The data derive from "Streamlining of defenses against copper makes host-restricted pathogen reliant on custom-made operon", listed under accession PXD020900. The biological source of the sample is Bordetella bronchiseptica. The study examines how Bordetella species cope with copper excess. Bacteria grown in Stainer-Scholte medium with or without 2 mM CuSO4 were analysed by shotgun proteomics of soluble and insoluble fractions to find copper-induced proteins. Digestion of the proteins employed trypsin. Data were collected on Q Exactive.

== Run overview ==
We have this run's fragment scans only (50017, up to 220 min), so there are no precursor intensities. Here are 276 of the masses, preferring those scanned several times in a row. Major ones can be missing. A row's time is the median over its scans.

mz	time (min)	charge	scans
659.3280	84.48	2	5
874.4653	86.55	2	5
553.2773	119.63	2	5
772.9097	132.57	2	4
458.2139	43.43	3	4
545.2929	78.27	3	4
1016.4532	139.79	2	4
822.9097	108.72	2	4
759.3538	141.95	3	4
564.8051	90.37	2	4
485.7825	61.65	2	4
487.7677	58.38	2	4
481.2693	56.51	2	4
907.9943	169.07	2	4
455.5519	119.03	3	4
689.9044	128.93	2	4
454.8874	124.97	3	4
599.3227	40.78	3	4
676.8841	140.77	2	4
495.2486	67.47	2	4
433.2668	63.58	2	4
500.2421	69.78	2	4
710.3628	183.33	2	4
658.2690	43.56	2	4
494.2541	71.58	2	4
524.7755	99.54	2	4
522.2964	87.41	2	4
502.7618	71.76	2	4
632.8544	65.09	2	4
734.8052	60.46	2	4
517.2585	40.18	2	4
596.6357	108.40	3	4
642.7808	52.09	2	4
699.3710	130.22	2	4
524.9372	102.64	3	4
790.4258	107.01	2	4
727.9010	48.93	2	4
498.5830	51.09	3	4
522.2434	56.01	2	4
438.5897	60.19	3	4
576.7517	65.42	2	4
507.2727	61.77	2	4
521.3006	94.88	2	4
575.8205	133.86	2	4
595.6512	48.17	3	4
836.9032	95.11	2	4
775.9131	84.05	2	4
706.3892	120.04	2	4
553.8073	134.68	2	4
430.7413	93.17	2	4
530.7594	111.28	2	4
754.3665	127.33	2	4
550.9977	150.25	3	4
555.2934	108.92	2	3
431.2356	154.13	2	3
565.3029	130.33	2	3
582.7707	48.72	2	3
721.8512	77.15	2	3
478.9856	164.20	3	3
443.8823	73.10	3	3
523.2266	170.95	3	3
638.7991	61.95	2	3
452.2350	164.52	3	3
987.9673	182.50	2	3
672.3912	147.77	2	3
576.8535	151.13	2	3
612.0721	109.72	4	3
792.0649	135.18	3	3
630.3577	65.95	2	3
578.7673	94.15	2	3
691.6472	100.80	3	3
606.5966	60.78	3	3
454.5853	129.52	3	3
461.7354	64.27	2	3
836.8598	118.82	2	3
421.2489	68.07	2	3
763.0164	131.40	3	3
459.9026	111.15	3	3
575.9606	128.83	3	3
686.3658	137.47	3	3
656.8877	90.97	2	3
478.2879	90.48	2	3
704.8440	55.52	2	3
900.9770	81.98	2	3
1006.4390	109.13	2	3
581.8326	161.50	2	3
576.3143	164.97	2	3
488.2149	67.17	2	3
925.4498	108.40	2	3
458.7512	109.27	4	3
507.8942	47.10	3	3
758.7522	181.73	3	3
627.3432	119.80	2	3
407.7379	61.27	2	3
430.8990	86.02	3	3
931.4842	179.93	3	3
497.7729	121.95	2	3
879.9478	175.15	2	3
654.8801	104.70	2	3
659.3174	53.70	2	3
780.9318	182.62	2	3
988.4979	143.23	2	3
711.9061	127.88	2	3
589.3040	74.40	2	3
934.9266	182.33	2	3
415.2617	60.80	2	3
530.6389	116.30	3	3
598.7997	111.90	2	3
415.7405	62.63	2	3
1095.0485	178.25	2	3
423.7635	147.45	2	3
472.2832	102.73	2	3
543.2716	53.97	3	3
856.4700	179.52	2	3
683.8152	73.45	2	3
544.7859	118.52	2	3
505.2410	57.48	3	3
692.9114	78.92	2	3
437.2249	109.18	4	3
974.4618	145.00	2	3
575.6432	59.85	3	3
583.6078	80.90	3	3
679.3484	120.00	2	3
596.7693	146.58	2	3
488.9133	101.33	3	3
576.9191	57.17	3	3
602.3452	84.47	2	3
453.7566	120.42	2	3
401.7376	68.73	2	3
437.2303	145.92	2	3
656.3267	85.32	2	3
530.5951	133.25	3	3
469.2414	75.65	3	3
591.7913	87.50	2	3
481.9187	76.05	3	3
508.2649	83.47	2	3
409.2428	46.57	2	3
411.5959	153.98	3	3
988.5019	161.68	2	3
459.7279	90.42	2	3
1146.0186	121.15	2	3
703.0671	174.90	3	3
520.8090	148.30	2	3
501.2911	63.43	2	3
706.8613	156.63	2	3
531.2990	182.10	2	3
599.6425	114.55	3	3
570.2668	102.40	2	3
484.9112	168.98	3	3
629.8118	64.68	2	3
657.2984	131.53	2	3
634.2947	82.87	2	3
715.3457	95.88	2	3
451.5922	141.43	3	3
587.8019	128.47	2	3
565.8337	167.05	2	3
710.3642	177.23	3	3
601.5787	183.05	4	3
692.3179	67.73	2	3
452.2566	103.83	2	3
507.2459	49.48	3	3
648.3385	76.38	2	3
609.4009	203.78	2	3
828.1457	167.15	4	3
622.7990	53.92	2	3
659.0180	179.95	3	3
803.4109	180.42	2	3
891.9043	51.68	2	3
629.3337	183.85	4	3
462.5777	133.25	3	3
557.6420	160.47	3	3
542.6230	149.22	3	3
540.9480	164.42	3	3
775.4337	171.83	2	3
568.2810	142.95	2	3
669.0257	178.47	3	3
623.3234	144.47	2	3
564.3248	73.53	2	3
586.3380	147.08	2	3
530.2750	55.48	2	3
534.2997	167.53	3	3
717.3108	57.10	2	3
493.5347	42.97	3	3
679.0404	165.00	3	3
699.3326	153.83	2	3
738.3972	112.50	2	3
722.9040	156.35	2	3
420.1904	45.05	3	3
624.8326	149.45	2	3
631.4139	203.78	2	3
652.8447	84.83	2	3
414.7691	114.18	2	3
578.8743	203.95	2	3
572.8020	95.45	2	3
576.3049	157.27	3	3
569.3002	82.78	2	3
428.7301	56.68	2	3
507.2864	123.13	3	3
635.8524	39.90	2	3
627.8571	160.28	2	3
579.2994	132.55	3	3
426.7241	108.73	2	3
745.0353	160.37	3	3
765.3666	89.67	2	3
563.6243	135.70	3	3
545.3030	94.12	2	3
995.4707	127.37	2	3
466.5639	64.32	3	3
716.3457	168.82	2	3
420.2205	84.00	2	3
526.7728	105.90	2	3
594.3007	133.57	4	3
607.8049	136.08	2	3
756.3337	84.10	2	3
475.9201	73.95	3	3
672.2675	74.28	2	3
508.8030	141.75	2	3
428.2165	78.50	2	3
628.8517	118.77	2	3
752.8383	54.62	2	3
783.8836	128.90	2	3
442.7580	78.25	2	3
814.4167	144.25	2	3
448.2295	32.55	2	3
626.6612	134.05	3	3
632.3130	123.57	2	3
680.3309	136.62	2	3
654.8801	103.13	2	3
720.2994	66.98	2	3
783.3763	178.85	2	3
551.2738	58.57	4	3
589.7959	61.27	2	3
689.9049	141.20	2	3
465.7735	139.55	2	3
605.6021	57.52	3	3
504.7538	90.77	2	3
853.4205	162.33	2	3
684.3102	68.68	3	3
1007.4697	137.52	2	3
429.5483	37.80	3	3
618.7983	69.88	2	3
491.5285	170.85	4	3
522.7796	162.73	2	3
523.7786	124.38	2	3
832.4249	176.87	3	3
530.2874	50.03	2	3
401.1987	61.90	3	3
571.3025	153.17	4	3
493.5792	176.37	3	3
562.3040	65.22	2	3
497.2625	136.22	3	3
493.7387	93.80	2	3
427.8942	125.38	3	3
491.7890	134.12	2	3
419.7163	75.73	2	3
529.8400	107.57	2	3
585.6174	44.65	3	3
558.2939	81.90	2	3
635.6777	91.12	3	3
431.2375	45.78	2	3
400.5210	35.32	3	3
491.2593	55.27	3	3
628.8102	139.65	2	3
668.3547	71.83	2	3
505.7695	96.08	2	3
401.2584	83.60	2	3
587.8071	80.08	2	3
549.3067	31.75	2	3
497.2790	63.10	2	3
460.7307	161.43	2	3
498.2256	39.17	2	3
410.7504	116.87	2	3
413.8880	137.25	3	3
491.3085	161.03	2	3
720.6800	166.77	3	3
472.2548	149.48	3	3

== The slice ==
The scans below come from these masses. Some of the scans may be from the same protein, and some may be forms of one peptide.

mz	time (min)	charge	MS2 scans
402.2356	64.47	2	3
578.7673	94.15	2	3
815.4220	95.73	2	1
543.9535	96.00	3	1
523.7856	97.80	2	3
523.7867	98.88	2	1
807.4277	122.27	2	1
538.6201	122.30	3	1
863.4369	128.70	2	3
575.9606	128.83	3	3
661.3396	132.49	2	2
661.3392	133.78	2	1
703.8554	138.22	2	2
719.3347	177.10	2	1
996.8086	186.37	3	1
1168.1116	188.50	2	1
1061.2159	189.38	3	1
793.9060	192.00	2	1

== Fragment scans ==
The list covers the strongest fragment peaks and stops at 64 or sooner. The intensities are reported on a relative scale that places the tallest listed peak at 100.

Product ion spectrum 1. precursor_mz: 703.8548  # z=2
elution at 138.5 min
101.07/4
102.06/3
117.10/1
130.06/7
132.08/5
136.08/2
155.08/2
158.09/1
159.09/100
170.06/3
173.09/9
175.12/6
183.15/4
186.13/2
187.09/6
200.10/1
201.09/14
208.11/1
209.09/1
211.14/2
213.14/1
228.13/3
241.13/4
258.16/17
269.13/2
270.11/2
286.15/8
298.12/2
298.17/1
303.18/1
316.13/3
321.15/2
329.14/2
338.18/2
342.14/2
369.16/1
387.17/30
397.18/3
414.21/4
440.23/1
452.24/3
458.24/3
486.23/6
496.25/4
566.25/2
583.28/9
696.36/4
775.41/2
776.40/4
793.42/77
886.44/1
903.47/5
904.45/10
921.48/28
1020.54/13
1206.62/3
Top candidate: AEWVQPISGTYR, high, 99%
Annotation: 175.12: y1 | 338.18: y2 | 496.25: y4 | 583.28: y5 | 696.36: y6 | 793.42: y7 | 921.48: y8 | 1020.54: y9 | 1206.62: y10 | 201.09: b2 | 387.17: b3 | 486.23: b4 | 158.09: y1-NH3 | 321.15: y2-NH3 | 566.25: y5-NH3 | 775.41: y7-H2O | 776.40: y7-NH3 | 903.47: y8-H2O | 904.45: y8-NH3 | 452.24: y8-H2O++ | 369.16: b3-H2O | 173.09: a2 | 458.24: a4 | 183.15: internal PI-CO | 211.14: internal PI | 228.13: internal VQ | 258.16: internal WV-CO | 286.15: internal WV | 298.12: internal EW-H2O | 298.17: internal PIS | 316.13: internal EW | 414.21: internal WVQ | 101.07: immonium Q | 102.06: immonium E | 136.08: immonium Y | 159.09: immonium W

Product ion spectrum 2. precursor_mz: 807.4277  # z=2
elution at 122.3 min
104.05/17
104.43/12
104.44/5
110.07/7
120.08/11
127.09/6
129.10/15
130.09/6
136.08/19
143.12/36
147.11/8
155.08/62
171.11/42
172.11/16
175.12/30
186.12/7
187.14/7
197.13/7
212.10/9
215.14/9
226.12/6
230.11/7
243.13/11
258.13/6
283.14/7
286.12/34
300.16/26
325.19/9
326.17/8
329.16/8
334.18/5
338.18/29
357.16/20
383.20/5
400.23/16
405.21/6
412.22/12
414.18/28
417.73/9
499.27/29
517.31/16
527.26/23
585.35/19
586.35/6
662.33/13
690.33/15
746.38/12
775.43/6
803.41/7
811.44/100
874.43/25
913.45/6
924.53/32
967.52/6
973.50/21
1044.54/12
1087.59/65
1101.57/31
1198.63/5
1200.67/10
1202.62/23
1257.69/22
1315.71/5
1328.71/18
Top candidate: PGMAGIYLPEGKPQR, high, 99%
Annotation: 175.12: y1 | 400.23: y3 | 585.35: y5 | 811.44: y7 | 924.53: y8 | 1087.59: y9 | 1200.67: y10 | 1257.69: y11 | 155.08: b2 | 286.12: b3 | 357.16: b4 | 414.18: b5 | 527.26: b6 | 690.33: b7 | 803.41: b8 | 127.09: a2 | 258.13: a3 | 329.16: a4 | 499.27: a6 | 662.33: a7 | 143.12: internal GI-CO | 171.11: internal GI | 186.12: internal GK | 226.12: internal PQ | 334.18: internal GIY | 405.21: internal AGIY | 412.22: internal PEGK | 104.05: immonium M | 136.08: immonium Y

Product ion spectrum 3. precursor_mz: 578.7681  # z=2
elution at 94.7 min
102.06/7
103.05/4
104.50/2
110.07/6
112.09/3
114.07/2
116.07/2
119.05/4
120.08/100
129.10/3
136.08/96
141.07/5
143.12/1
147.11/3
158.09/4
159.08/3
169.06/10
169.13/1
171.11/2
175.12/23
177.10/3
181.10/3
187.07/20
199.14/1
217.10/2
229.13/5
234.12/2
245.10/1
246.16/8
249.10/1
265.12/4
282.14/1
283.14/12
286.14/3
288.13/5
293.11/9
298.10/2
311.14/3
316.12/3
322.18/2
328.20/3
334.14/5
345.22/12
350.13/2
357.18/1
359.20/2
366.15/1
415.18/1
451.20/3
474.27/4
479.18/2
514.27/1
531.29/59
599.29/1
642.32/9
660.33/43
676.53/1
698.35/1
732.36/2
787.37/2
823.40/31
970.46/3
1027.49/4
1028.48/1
Top candidate: EGFYEGEVAR, high, 99%
Annotation: 175.12: y1 | 246.16: y2 | 345.22: y3 | 474.27: y4 | 531.29: y5 | 660.33: y6 | 823.40: y7 | 970.46: y8 | 1027.49: y9 | 187.07: b2 | 334.14: b3 | 158.09: y1-NH3 | 229.13: y2-NH3 | 328.20: y3-NH3 | 642.32: y6-H2O | 169.06: b2-H2O | 102.06: a1 | 159.08: a2 | 143.12: internal VA-CO | 171.11: internal VA | 265.12: internal YE-CO | 283.14: internal FY-CO | 286.14: internal GEV | 293.11: internal YE | 311.14: internal FY | 350.13: internal YEG | 357.18: internal GEVA | 415.18: internal EGEV | 479.18: internal YEGE | 112.09: immonium R-NH3 | 120.08: immonium F | 136.08: immonium Y

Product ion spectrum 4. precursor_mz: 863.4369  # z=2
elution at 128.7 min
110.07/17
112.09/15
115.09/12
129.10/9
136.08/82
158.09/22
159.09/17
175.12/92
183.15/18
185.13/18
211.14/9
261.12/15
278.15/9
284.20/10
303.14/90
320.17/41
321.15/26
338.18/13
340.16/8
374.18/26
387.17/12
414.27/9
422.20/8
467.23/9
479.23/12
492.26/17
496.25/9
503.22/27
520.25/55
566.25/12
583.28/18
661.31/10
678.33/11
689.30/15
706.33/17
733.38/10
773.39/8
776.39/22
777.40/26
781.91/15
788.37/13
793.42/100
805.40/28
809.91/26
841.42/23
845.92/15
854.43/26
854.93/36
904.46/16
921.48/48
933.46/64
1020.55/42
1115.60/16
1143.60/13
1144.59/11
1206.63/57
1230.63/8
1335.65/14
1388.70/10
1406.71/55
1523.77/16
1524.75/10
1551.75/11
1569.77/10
Compared with scan 1, the neutral mass is about 319.16 Da heavier. Shared peaks include that scan's y1, y2, y4, y5, y7, y8, y9 and y10. Shifted by that mass: that scan's b2 to 520.25 (b4 here), b3 to 706.33 (b5 here), b4 to 805.40 (b6 here).
Top candidate: YRAEWVQPISGTYR, high, 99%
Annotation: 175.12: y1 | 338.18: y2 | 496.25: y4 | 583.28: y5 | 793.42: y7 | 921.48: y8 | 1020.55: y9 | 1206.63: y10 | 1335.65: y11 | 1406.71: y12 | 781.91: y13++ | 320.17: b2 | 520.25: b4 | 706.33: b5 | 805.40: b6 | 933.46: b7 | 467.23: b7++ | 1143.60: b9 | 1230.63: b10 | 1388.70: b12 | 1551.75: b13 | 158.09: y1-NH3 | 321.15: y2-NH3 | 422.20: y3-NH3 | 479.23: y4-NH3 | 566.25: y5-NH3 | 904.46: y8-NH3 | 773.39: y13-NH3++ | 303.14: b2-NH3 | 374.18: b3-NH3 | 503.22: b4-NH3 | 689.30: b5-NH3 | 788.37: b6-NH3 | 492.26: a4 | 678.33: a5 | 777.40: a6 | 1115.60: a9 | 854.43: p-H2O++ | 854.93: p-NH3++ | 183.15: internal PI-CO | 211.14: internal PI | 387.17: internal AEW | 112.09: immonium R-NH3 | 136.08: immonium Y | 159.09: immonium W

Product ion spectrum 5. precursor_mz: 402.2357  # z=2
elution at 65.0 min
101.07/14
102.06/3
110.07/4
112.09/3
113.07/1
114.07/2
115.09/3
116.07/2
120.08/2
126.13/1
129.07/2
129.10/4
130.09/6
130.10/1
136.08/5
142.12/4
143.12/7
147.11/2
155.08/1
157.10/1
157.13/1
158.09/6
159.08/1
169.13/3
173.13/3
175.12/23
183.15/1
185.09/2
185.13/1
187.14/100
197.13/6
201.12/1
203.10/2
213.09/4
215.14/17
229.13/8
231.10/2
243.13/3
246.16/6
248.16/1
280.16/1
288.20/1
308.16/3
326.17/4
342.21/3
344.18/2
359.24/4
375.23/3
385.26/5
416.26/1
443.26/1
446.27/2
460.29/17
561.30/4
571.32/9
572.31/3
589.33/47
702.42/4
Top candidate: TLETLAR, high, 99%
Annotation: 175.12: y1 | 246.16: y2 | 359.24: y3 | 460.29: y4 | 589.33: y5 | 702.42: y6 | 215.14: b2 | 344.18: b3 | 158.09: y1-NH3 | 229.13: y2-NH3 | 342.21: y3-NH3 | 443.26: y4-NH3 | 571.32: y5-H2O | 197.13: b2-H2O | 326.17: b3-H2O | 187.14: a2 | 157.13: internal LA-CO | 185.13: internal LA | 203.10: internal ET-CO | 213.09: internal ET-H2O | 231.10: internal ET | 243.13: internal LE | 102.06: immonium E | 112.09: immonium R-NH3

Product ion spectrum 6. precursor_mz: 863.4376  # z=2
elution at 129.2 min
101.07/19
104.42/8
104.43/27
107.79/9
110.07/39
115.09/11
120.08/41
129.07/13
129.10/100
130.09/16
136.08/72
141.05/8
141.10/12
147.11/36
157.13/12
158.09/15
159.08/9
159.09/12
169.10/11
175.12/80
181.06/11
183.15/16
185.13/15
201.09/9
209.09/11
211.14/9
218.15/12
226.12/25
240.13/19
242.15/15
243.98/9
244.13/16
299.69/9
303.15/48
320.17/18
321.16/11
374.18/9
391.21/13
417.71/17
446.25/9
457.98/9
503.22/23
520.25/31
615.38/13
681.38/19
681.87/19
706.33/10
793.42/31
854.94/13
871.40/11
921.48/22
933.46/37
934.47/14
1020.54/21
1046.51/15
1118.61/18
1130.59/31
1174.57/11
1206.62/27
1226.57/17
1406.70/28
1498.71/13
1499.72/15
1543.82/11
The same precursor as scan 4. Shared peaks include that scan's b5, b7, y1, y7, y8, y9, y10 and y12.
Top candidate: YRAEWVQPISGTYR, high, 99%
Annotation: 175.12: y1 | 793.42: y7 | 921.48: y8 | 1020.54: y9 | 1206.62: y10 | 1406.70: y12 | 320.17: b2 | 391.21: b3 | 520.25: b4 | 706.33: b5 | 933.46: b7 | 158.09: y1-NH3 | 321.16: y2-NH3 | 303.15: b2-NH3 | 374.18: b3-NH3 | 503.22: b4-NH3 | 101.07: immonium Q | 136.08: immonium Y | 159.09: immonium W

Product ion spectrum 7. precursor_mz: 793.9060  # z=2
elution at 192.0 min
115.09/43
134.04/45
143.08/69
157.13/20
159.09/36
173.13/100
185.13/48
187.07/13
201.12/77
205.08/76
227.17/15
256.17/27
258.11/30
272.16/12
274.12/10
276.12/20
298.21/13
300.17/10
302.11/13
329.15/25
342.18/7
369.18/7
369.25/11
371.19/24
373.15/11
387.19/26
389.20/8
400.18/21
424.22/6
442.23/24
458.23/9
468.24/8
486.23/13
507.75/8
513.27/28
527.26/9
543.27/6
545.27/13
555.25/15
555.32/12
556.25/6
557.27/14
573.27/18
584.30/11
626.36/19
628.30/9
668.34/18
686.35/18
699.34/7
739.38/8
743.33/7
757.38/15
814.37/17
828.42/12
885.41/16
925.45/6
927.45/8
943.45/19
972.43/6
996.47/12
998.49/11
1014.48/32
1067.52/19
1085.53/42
Top candidate: SLADWLAADAAILAAD, high, 99%
Annotation: 134.04: y1 | 205.08: y2 | 276.12: y3 | 389.20: y4 | 201.12: b2 | 272.16: b3 | 387.19: b4 | 573.27: b5 | 686.35: b6 | 757.38: b7 | 828.42: b8 | 943.45: b9 | 1014.48: b10 | 1085.53: b11 | 187.07: y2-H2O | 258.11: y3-H2O | 371.19: y4-H2O | 555.32: y6-H2O | 626.36: y7-H2O | 369.18: b4-H2O | 555.25: b5-H2O | 668.34: b6-H2O | 739.38: b7-H2O | 925.45: b9-H2O | 996.47: b10-H2O | 1067.52: b11-H2O | 173.13: a2 | 545.27: a5 | 115.09: internal AA-CO | 143.08: internal AA | 157.13: internal LA-CO | 185.13: internal LA | 227.17: internal IL | 256.17: internal LAA | 274.12: internal DW-CO | 298.21: internal AIL | 300.17: internal WL | 302.11: internal DW | 329.15: internal AADA | 369.25: internal AAIL | 373.15: internal ADW | 486.23: internal LADW | 159.09: immonium W

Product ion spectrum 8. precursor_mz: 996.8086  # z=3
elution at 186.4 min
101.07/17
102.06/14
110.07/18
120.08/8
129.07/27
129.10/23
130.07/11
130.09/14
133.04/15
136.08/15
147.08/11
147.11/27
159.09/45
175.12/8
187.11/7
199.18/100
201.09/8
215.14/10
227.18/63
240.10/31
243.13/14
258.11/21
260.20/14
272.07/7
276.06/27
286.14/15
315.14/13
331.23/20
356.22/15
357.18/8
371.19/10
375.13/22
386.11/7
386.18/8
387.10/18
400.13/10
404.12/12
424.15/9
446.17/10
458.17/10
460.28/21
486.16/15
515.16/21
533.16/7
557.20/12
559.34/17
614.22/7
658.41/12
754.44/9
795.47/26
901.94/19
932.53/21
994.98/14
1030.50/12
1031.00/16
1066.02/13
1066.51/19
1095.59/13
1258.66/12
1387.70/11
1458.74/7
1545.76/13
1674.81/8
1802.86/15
Top candidate: LLEQC(cam)DVAAWGAESAEYYHHVVEAIK, high, 99%
Annotation: 147.11: y1 | 260.20: y2 | 331.23: y3 | 460.28: y4 | 559.34: y5 | 658.41: y6 | 795.47: y7 | 932.53: y8 | 1095.59: y9 | 1258.66: y10 | 1387.70: y11 | 1458.74: y12 | 1545.76: y13 | 1674.81: y14 | 1802.86: y16 | 901.94: y16++ | 994.98: y17++ | 1030.50: y18++ | 1066.02: y19++ | 227.18: b2 | 356.22: b3 | 129.10: y1-H2O | 130.09: y1-NH3 | 199.18: a2 | 129.07: internal GA | 201.09: internal AE | 215.14: internal LE-CO | 243.13: internal LE | 276.06: internal C(cam)D | 286.14: internal DVA | 315.14: internal AWG | 357.18: internal DVAA | 371.19: internal LEQ | 375.13: internal C(cam)DV | 386.18: internal AAWG | 404.12: internal QC(cam)D | 446.17: internal C(cam)DVA | 533.16: internal EQC(cam)D | 101.07: immonium Q | 102.06: immonium E | 110.07: immonium H | 133.04: immonium C(cam) | 136.08: immonium Y | 159.09: immonium W | 1031.00: y18++ 13C | 1066.51: y19++ 13C

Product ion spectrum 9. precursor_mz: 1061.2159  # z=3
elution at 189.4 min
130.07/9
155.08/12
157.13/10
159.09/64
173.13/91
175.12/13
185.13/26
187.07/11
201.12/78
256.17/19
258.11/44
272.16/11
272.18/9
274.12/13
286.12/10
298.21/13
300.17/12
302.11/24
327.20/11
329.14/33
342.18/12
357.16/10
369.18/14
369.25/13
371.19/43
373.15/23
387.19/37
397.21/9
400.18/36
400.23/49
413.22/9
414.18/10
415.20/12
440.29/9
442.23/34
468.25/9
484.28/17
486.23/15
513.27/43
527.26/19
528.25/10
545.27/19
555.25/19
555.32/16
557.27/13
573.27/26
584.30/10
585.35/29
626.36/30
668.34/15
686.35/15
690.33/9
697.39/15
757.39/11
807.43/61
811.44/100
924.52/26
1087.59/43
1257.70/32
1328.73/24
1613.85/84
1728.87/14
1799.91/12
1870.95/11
Compared with scan 2, the neutral mass is about 1567.79 Da heavier. Recurring here: scan 2's y1, y3, y5, y7, y8, y9 and y11.
Top candidate: SLADWLAADAAILAADPGMAGIYLPEGKPQR, high, 99%
Annotation: 175.12: y1 | 400.23: y3 | 585.35: y5 | 811.44: y7 | 924.52: y8 | 1087.59: y9 | 1257.70: y11 | 1328.73: y12 | 1613.85: y15 | 807.43: y15++ | 1728.87: y16 | 1799.91: y17 | 1870.95: y18 | 201.12: b2 | 272.16: b3 | 387.19: b4 | 573.27: b5 | 686.35: b6 | 757.39: b7 | 369.18: b4-H2O | 555.25: b5-H2O | 668.34: b6-H2O | 173.13: a2 | 545.27: a5 | 155.08: internal PG | 157.13: internal LA-CO | 185.13: internal LA | 187.07: internal AD | 256.17: internal LAA | 258.11: internal AAD | 274.12: internal DW-CO | 286.12: internal PGM | 298.21: internal AIL | 302.11: internal DW | 329.14: internal AADA | 357.16: internal PGMA | 369.25: internal AAIL | 371.19: internal LAAD | 373.15: internal ADW | 397.21: internal LPEG | 414.18: internal PGMAG | 415.20: internal DWL | 486.23: internal LADW | 159.09: immonium W

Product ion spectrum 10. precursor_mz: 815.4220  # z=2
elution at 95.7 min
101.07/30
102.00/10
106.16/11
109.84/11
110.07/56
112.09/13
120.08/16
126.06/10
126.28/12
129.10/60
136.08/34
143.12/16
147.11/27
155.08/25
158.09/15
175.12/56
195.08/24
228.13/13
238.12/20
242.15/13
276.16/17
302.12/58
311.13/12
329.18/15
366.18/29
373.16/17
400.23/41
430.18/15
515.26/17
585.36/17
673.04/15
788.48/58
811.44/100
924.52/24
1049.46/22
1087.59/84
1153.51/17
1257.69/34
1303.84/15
Relative to scan 2, the neutral mass is about 15.99 Da heavier. Recurring here: scan 2's b2, y1, y3, y5, y7, y8, y9 and y11. Shifted by that mass: scan 2's b3 to 302.12, b4 to 373.16, b5 to 430.18.
Top candidate: PGM(ox)AGIYLPEGKPQR, high, 99%
Annotation: 175.12: y1 | 400.23: y3 | 585.36: y5 | 811.44: y7 | 924.52: y8 | 1087.59: y9 | 1257.69: y11 | 155.08: b2 | 302.12: b3 | 373.16: b4 | 430.18: b5 | 158.09: y1-NH3 | 238.12: b3-CH4SO | 366.18: b5-CH4SO | 242.15: internal AGI | 101.07: immonium Q | 112.09: immonium R-NH3 | 136.08: immonium Y

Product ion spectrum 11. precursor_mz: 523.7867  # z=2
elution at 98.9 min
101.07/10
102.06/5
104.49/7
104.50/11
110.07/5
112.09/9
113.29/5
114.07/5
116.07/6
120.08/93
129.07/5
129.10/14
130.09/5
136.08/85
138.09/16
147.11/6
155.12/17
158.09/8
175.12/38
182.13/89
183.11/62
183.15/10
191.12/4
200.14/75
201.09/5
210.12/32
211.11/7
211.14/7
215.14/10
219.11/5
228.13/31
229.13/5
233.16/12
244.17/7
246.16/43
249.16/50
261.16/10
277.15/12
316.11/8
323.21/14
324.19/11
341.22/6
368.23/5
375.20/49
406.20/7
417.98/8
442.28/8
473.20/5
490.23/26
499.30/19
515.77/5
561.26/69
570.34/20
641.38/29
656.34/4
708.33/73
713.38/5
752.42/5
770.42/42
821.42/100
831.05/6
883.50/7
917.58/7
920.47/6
Top candidate: YLEAAGGPLR, high, 99%
Annotation: 175.12: y1 | 442.28: y4 | 499.30: y5 | 570.34: y6 | 641.38: y7 | 770.42: y8 | 883.50: y9 | 277.15: b2 | 406.20: b3 | 158.09: y1-NH3 | 368.23: y3-NH3 | 249.16: a2 | 102.06: immonium E | 112.09: immonium R-NH3 | 136.08: immonium Y
Likely interfering peptide: QVLFADEAR [z=2] - 228.13: b2 | 246.16: y2 | 341.22: b3 | 375.20: y3 | 490.23: y4 | 561.26: y5 | 708.33: y6 | 821.42: y7

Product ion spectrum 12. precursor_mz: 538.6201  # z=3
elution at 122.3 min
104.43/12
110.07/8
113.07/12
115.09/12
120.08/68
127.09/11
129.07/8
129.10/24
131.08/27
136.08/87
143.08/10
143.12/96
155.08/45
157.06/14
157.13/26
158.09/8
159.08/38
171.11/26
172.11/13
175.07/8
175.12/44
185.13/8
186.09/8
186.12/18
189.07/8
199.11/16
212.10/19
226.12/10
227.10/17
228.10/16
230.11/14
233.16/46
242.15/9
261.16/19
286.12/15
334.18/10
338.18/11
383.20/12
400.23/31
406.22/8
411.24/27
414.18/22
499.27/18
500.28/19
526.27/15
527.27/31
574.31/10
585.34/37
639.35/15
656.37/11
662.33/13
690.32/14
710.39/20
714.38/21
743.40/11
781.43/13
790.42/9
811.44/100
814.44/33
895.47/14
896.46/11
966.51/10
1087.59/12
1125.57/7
The same neutral mass as scan 2, at another charge and at about the same time. Shared peaks include that scan's b5, b6, b7, y1, y3, y5, y7 and y9.
Top candidate: PGMAGIYLPEGKPQR, high, 99%
Annotation: 175.12: y1 | 400.23: y3 | 585.34: y5 | 714.38: y6 | 811.44: y7 | 406.22: y7++ | 1087.59: y9 | 155.08: b2 | 286.12: b3 | 414.18: b5 | 527.27: b6 | 690.32: b7 | 158.09: y1-NH3 | 383.20: y3-NH3 | 127.09: a2 | 499.27: a6 | 662.33: a7 | 242.15: internal AGI | 334.18: internal GIY | 136.08: immonium Y

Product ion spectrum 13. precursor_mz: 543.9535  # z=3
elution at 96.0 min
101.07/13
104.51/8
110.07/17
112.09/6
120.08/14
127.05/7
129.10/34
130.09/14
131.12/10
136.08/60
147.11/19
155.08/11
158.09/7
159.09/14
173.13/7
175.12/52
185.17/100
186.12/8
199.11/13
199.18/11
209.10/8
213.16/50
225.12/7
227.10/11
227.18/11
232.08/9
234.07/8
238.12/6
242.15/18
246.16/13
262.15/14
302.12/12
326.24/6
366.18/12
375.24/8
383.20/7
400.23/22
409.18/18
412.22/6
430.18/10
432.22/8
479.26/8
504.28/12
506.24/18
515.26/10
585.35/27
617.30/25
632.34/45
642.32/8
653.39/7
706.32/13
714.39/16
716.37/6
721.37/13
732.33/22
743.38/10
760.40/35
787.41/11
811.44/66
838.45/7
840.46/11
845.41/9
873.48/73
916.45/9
The same neutral mass as scan 10, in a different charge state and at about the same time. The peaks in common include that scan's b2, b3, b5, y1, y3, y5 and y7.
Top candidate: PGM(ox)AGIYLPEGKPQR, high, 99%
Annotation: 175.12: y1 | 400.23: y3 | 585.35: y5 | 714.39: y6 | 811.44: y7 | 155.08: b2 | 302.12: b3 | 430.18: b5 | 706.32: b7 | 916.45: b9 | 158.09: y1-NH3 | 383.20: y3-NH3 | 238.12: b3-CH4SO | 366.18: b5-CH4SO | 479.26: b6-CH4SO | 642.32: b7-CH4SO | 242.15: internal AGI | 412.22: internal PEGK | 101.07: immonium Q | 112.09: immonium R-NH3 | 136.08: immonium Y

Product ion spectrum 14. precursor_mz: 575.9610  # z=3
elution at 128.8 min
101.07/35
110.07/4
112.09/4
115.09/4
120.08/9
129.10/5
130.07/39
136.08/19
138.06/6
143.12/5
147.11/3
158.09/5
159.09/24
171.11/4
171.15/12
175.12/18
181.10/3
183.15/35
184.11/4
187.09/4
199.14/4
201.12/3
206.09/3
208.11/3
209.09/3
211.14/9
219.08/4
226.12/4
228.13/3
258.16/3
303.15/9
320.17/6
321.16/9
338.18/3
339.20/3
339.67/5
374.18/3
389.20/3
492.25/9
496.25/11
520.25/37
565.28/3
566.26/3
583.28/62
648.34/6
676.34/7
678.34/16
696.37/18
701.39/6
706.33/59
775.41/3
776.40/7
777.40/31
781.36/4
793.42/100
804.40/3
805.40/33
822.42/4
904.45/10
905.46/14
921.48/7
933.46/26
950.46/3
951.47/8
Same neutral mass as scan 6, at another charge and at about the same time. The peaks in common include scan 6's b2, b4, b5, b7, y1, y7 and y8.
Top candidate: YRAEWVQPISGTYR, high, 99%
Annotation: 175.12: y1 | 338.18: y2 | 496.25: y4 | 583.28: y5 | 696.37: y6 | 793.42: y7 | 921.48: y8 | 320.17: b2 | 520.25: b4 | 706.33: b5 | 805.40: b6 | 933.46: b7 | 158.09: y1-NH3 | 321.16: y2-NH3 | 565.28: y5-H2O | 566.26: y5-NH3 | 775.41: y7-H2O | 904.45: y8-NH3 | 303.15: b2-NH3 | 374.18: b3-NH3 | 492.25: a4 | 678.34: a5 | 777.40: a6 | 905.46: a7 | 183.15: internal PI-CO | 201.12: internal IS | 211.14: internal PI | 226.12: internal QP | 228.13: internal VQ | 339.20: internal QPI | 101.07: immonium Q | 112.09: immonium R-NH3 | 136.08: immonium Y | 159.09: immonium W

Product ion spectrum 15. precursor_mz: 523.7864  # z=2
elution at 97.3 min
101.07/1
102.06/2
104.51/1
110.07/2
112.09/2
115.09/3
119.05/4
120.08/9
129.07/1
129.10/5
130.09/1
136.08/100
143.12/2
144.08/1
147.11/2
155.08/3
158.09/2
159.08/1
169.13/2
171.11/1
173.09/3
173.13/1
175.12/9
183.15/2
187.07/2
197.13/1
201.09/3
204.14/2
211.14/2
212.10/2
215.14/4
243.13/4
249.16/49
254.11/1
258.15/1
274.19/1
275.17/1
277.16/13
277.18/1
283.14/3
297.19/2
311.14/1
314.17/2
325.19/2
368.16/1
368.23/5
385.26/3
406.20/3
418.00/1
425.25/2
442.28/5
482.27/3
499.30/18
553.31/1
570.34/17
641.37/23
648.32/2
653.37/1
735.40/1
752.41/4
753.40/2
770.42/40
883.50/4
Same precursor as scan 11, but 2 min earlier. Recurring here: that scan's b3, y1, y4, y5, y6, y7, y8 and y9.
Top candidate: YLEAAGGPLR, high, 99%
Annotation: 175.12: y1 | 385.26: y3 | 442.28: y4 | 499.30: y5 | 570.34: y6 | 641.37: y7 | 770.42: y8 | 883.50: y9 | 277.16: b2 | 406.20: b3 | 158.09: y1-NH3 | 368.23: y3-NH3 | 425.25: y4-NH3 | 482.27: y5-NH3 | 553.31: y6-NH3 | 752.41: y8-H2O | 249.16: a2 | 101.07: internal AG-CO | 129.07: internal AG | 155.08: internal GP | 173.09: internal EA-CO | 183.15: internal PL-CO | 201.09: internal EA | 211.14: internal PL | 212.10: internal GGP | 215.14: internal LE-CO | 243.13: internal LE | 283.14: internal AGGP | 314.17: internal LEA | 325.19: internal GGPL | 102.06: immonium E | 112.09: immonium R-NH3 | 136.08: immonium Y

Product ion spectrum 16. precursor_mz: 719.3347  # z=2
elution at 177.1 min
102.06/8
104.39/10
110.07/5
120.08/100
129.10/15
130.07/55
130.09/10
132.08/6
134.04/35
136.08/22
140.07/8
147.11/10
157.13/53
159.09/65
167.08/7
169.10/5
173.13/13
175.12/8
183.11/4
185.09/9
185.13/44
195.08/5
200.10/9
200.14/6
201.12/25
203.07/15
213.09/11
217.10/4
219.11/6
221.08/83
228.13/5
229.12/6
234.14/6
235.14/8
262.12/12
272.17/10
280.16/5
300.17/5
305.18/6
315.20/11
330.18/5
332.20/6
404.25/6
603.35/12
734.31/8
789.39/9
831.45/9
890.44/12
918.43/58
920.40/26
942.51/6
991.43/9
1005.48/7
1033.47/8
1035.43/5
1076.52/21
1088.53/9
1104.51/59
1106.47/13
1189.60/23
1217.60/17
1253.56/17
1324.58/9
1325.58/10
Top candidate: IAFADRDEWLSD, high, 99%
Annotation: 134.04: y1 | 221.08: y2 | 920.40: y7 | 1035.43: y8 | 1106.47: y9 | 1253.56: y10 | 1324.58: y11 | 185.13: b2 | 332.20: b3 | 789.39: b7 | 918.43: b8 | 1104.51: b9 | 1217.60: b10 | 203.07: y2-H2O | 157.13: a2 | 890.44: a8 | 1076.52: a9 | 1189.60: a10 | 173.13: internal LS-CO | 183.11: internal LS-H2O | 201.12: internal LS | 219.11: internal AF | 272.17: internal WL-CO | 300.17: internal WL | 102.06: immonium E | 120.08: immonium F | 159.09: immonium W | 1325.58: y11 13C

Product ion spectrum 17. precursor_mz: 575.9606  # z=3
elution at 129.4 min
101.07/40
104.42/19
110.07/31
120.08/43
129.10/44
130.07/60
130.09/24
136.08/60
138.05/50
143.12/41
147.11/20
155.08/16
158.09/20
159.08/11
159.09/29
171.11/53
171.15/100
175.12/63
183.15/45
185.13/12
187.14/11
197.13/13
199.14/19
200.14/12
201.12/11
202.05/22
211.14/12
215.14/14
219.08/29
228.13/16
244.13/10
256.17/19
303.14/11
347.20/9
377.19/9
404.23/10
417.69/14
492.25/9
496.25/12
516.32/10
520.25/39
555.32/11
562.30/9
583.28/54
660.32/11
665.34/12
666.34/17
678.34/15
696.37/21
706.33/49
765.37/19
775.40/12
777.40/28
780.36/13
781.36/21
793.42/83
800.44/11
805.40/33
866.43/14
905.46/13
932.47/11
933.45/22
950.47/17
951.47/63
The same neutral mass as scan 6, at another charge and at about the same time. Recurring here: that scan's b4, b5, b7, y1 and y7.
Top candidate: YRAEWVQPISGTYR, high, 99%
Annotation: 175.12: y1 | 496.25: y4 | 583.28: y5 | 696.37: y6 | 793.42: y7 | 520.25: b4 | 706.33: b5 | 805.40: b6 | 933.45: b7 | 158.09: y1-NH3 | 775.40: y7-H2O | 303.14: b2-NH3 | 492.25: a4 | 678.34: a5 | 777.40: a6 | 905.46: a7 | 101.07: immonium Q | 136.08: immonium Y | 159.09: immonium W

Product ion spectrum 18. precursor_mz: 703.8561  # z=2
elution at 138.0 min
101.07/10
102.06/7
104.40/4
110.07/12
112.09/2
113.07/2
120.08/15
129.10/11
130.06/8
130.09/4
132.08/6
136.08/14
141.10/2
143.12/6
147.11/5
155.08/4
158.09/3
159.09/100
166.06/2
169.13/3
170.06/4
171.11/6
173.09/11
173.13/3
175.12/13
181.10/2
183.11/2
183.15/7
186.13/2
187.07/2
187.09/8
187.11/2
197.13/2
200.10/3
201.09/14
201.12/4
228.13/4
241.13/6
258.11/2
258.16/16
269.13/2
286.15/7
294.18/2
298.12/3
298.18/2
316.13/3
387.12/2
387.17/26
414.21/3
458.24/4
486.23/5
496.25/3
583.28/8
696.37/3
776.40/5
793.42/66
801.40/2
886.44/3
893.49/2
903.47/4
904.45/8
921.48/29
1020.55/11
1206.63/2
The same precursor as scan 1. Recurring here: that scan's y1, y4, y5, y6, y7, y8, y9 and y10.
Top candidate: AEWVQPISGTYR, high, 99%
Annotation: 175.12: y1 | 496.25: y4 | 583.28: y5 | 696.37: y6 | 793.42: y7 | 921.48: y8 | 1020.55: y9 | 1206.63: y10 | 201.09: b2 | 387.17: b3 | 486.23: b4 | 158.09: y1-NH3 | 776.40: y7-NH3 | 903.47: y8-H2O | 904.45: y8-NH3 | 173.09: a2 | 458.24: a4 | 173.13: internal IS-CO | 183.11: internal IS-H2O | 201.12: internal IS | 228.13: internal VQ | 258.16: internal WV-CO | 286.15: internal WV | 298.12: internal EW-H2O | 298.18: internal PIS | 316.13: internal EW | 414.21: internal WVQ | 101.07: immonium Q | 102.06: immonium E | 112.09: immonium R-NH3 | 136.08: immonium Y | 159.09: immonium W

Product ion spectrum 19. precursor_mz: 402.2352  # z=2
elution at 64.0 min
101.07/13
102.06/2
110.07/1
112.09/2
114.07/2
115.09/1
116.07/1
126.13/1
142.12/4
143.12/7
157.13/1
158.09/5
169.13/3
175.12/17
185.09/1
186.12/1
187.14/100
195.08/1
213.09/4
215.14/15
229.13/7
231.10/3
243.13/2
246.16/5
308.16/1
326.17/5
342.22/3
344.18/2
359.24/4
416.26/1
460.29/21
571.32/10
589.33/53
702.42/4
The same precursor as scan 5. Shared peaks include that scan's b2, b3, y1, y2, y3, y4, y5 and y6.
Top candidate: TLETLAR, high, 99%
Annotation: 175.12: y1 | 246.16: y2 | 359.24: y3 | 460.29: y4 | 589.33: y5 | 702.42: y6 | 215.14: b2 | 344.18: b3 | 158.09: y1-NH3 | 229.13: y2-NH3 | 342.22: y3-NH3 | 571.32: y5-H2O | 326.17: b3-H2O | 187.14: a2 | 213.09: internal ET-H2O | 231.10: internal ET | 243.13: internal LE | 102.06: immonium E | 112.09: immonium R-NH3

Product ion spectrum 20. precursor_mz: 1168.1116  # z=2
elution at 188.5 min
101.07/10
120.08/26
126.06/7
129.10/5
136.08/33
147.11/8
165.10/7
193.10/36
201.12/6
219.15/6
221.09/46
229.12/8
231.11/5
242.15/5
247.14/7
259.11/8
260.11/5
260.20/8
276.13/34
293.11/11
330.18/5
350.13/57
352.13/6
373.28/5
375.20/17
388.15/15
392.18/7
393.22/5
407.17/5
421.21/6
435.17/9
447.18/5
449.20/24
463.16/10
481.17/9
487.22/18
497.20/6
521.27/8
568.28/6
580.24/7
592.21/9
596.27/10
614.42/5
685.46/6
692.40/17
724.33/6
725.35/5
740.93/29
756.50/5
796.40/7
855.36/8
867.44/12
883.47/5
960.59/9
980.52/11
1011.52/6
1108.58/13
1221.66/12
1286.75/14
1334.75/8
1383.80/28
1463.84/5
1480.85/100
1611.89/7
Top candidate: GYEVFQMPPPTQGFAALQILK, high, 99%
Annotation: 147.11: y1 | 260.20: y2 | 373.28: y3 | 614.42: y5 | 685.46: y6 | 756.50: y7 | 960.59: y9 | 1286.75: y12 | 1383.80: y13 | 692.40: y13++ | 1480.85: y14 | 740.93: y14++ | 1611.89: y15 | 221.09: b2 | 350.13: b3 | 449.20: b4 | 596.27: b5 | 724.33: b6 | 129.10: y1-H2O | 193.10: a2 | 421.21: a4 | 568.28: a5 | 201.12: internal EV-CO | 219.15: internal VF-CO | 229.12: internal EV | 242.15: internal LQ | 247.14: internal VF | 260.11: internal QM | 276.13: internal FQ | 293.11: internal YE | 375.20: internal VFQ | 392.18: internal YEV | 407.17: internal FQM | 521.27: internal PPPTQ | 101.07: immonium Q | 120.08: immonium F | 136.08: immonium Y

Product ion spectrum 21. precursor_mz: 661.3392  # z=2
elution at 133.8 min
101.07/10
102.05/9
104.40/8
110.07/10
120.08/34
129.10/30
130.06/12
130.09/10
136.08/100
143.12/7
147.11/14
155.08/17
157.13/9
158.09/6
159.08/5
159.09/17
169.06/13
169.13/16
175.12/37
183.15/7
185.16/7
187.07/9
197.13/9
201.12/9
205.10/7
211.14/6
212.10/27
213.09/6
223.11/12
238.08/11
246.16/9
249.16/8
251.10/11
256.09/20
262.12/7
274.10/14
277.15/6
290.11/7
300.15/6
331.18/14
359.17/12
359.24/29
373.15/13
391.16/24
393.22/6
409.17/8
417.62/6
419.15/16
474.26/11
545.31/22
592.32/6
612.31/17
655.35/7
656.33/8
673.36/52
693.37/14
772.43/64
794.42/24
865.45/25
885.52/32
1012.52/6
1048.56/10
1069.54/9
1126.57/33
Top candidate: EGSYLVQADLAR, high, 99%
Annotation: 175.12: y1 | 246.16: y2 | 359.24: y3 | 474.26: y4 | 545.31: y5 | 673.36: y6 | 772.43: y7 | 885.52: y8 | 187.07: b2 | 274.10: b3 | 158.09: y1-NH3 | 655.35: y6-H2O | 656.33: y6-NH3 | 169.06: b2-H2O | 256.09: b3-H2O | 419.15: b4-H2O | 102.05: a1 | 159.08: a2 | 223.11: internal SY-CO | 249.16: internal YL-CO | 251.10: internal SY | 277.15: internal YL | 300.15: internal ADL | 101.07: immonium Q | 136.08: immonium Y
Likely interfering peptide: VPGGFATTAQAFR [z=2] - 197.13: b2 | 592.32: y5 | 693.37: y6 | 794.42: y7 | 865.45: y8 | 1012.52: y9 | 1069.54: y10 | 1126.57: y11

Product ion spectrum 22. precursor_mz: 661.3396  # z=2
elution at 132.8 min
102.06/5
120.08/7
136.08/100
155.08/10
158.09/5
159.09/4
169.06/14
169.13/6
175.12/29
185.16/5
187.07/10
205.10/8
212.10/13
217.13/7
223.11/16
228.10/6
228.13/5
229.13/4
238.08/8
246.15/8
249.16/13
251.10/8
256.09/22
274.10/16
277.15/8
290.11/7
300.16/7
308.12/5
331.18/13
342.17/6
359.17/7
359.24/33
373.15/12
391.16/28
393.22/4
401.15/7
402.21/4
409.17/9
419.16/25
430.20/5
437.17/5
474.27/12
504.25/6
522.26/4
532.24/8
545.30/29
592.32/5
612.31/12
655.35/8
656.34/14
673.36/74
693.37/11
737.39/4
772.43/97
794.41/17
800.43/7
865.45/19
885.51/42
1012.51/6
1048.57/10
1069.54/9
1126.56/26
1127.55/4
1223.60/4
The same precursor as scan 21. Shared peaks include that scan's y1, y2, y3, y4, y5, y6, y7 and y8.
Top candidate: EGSYLVQADLAR, high, 99%
Annotation: 175.12: y1 | 246.15: y2 | 359.24: y3 | 474.27: y4 | 545.30: y5 | 673.36: y6 | 772.43: y7 | 885.51: y8 | 1048.57: y9 | 187.07: b2 | 274.10: b3 | 437.17: b4 | 158.09: y1-NH3 | 229.13: y2-NH3 | 655.35: y6-H2O | 656.34: y6-NH3 | 169.06: b2-H2O | 256.09: b3-H2O | 419.16: b4-H2O | 532.24: b5-H2O | 102.06: a1 | 409.17: a4 | 223.11: internal SY-CO | 228.13: internal VQ | 249.16: internal YL-CO | 251.10: internal SY | 277.15: internal YL | 290.11: internal GSY-H2O | 300.16: internal ADL | 308.12: internal GSY | 136.08: immonium Y
Likely interfering peptide: VPGGFATTAQAFR [z=2] - 592.32: y5 | 693.37: y6 | 794.41: y7 | 865.45: y8 | 1069.54: y10 | 1126.56: y11

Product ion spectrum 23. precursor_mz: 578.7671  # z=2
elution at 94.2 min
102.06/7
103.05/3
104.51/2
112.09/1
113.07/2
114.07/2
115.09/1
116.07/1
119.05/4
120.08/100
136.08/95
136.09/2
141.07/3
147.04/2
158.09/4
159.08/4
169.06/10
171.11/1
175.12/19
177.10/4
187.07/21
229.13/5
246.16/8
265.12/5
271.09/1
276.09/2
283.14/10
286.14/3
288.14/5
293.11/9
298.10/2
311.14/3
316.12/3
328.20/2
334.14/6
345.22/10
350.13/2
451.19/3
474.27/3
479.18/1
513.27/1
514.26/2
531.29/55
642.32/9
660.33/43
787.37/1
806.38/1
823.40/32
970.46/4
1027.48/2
Same precursor as scan 3. Shared peaks include that scan's y2, y3, y4, y5, y6, y7, y8 and y9.
Top candidate: EGFYEGEVAR, high, 99%
Annotation: 175.12: y1 | 246.16: y2 | 345.22: y3 | 474.27: y4 | 531.29: y5 | 660.33: y6 | 823.40: y7 | 970.46: y8 | 1027.48: y9 | 187.07: b2 | 334.14: b3 | 158.09: y1-NH3 | 229.13: y2-NH3 | 328.20: y3-NH3 | 513.27: y5-H2O | 514.26: y5-NH3 | 642.32: y6-H2O | 806.38: y7-NH3 | 169.06: b2-H2O | 102.06: a1 | 159.08: a2 | 171.11: internal VA | 265.12: internal YE-CO | 283.14: internal FY-CO | 286.14: internal GEV | 293.11: internal YE | 298.10: internal EGE-H2O | 311.14: internal FY | 316.12: internal EGE | 350.13: internal YEG | 112.09: immonium R-NH3 | 120.08: immonium F | 136.08: immonium Y

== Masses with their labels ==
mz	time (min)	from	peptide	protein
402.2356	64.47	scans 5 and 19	TLETLAR	Glutathione hydrolase proenzyme (A0ABR4RG73)
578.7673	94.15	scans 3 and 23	EGFYEGEVAR	Glutathione hydrolase proenzyme (A0ABR4RG73)
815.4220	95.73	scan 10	PGM(ox)AGIYLPEGKPQR	Glutathione hydrolase proenzyme (A0ABR4RG73)
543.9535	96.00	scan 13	PGM(ox)AGIYLPEGKPQR	Glutathione hydrolase proenzyme (A0ABR4RG73)
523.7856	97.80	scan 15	YLEAAGGPLR	Glutathione hydrolase proenzyme (A0ABR4RG73)
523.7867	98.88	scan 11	YLEAAGGPLR	Glutathione hydrolase proenzyme (A0ABR4RG73)
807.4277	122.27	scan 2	PGMAGIYLPEGKPQR	Glutathione hydrolase proenzyme (A0ABR4RG73)
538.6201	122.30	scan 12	PGMAGIYLPEGKPQR	Glutathione hydrolase proenzyme (A0ABR4RG73)
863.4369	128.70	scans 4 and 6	YRAEWVQPISGTYR	Glutathione hydrolase proenzyme (A0ABR4RG73)
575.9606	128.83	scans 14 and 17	YRAEWVQPISGTYR	Glutathione hydrolase proenzyme (A0ABR4RG73)
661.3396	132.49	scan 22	EGSYLVQADLAR	Glutathione hydrolase proenzyme (A0ABR4RG73)
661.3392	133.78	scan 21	EGSYLVQADLAR	Glutathione hydrolase proenzyme (A0ABR4RG73)
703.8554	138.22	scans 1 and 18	AEWVQPISGTYR	Glutathione hydrolase proenzyme (A0ABR4RG73)
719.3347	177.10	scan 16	IAFADRDEWLSD	Glutathione hydrolase proenzyme (A0ABR4RG73)
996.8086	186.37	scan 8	LLEQC(cam)DVAAWGAESAEYYHHVVEAIK	Glutathione hydrolase proenzyme (A0ABR4RG73)
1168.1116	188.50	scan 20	GYEVFQMPPPTQGFAALQILK	Glutathione hydrolase proenzyme (A0ABR4RG73)
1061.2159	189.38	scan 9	SLADWLAADAAILAADPGMAGIYLPEGKPQR	Glutathione hydrolase proenzyme (A0ABR4RG73)
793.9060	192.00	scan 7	SLADWLAADAAILAAD	Glutathione hydrolase proenzyme (A0ABR4RG73)

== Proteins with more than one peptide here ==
- Scans 1, 2, 3, 4, 5, 6, 7, 8, 9, 10, 11, 12, 13, 14, 15, 16, 17, 18, 19, 20, 21, 22 and 23: 12 peptides of Glutathione hydrolase proenzyme (ggt_1, A0ABR4RG73). These scans cover residues 156-205, 210-219, 224-233 and 240-312 of its 553 residues.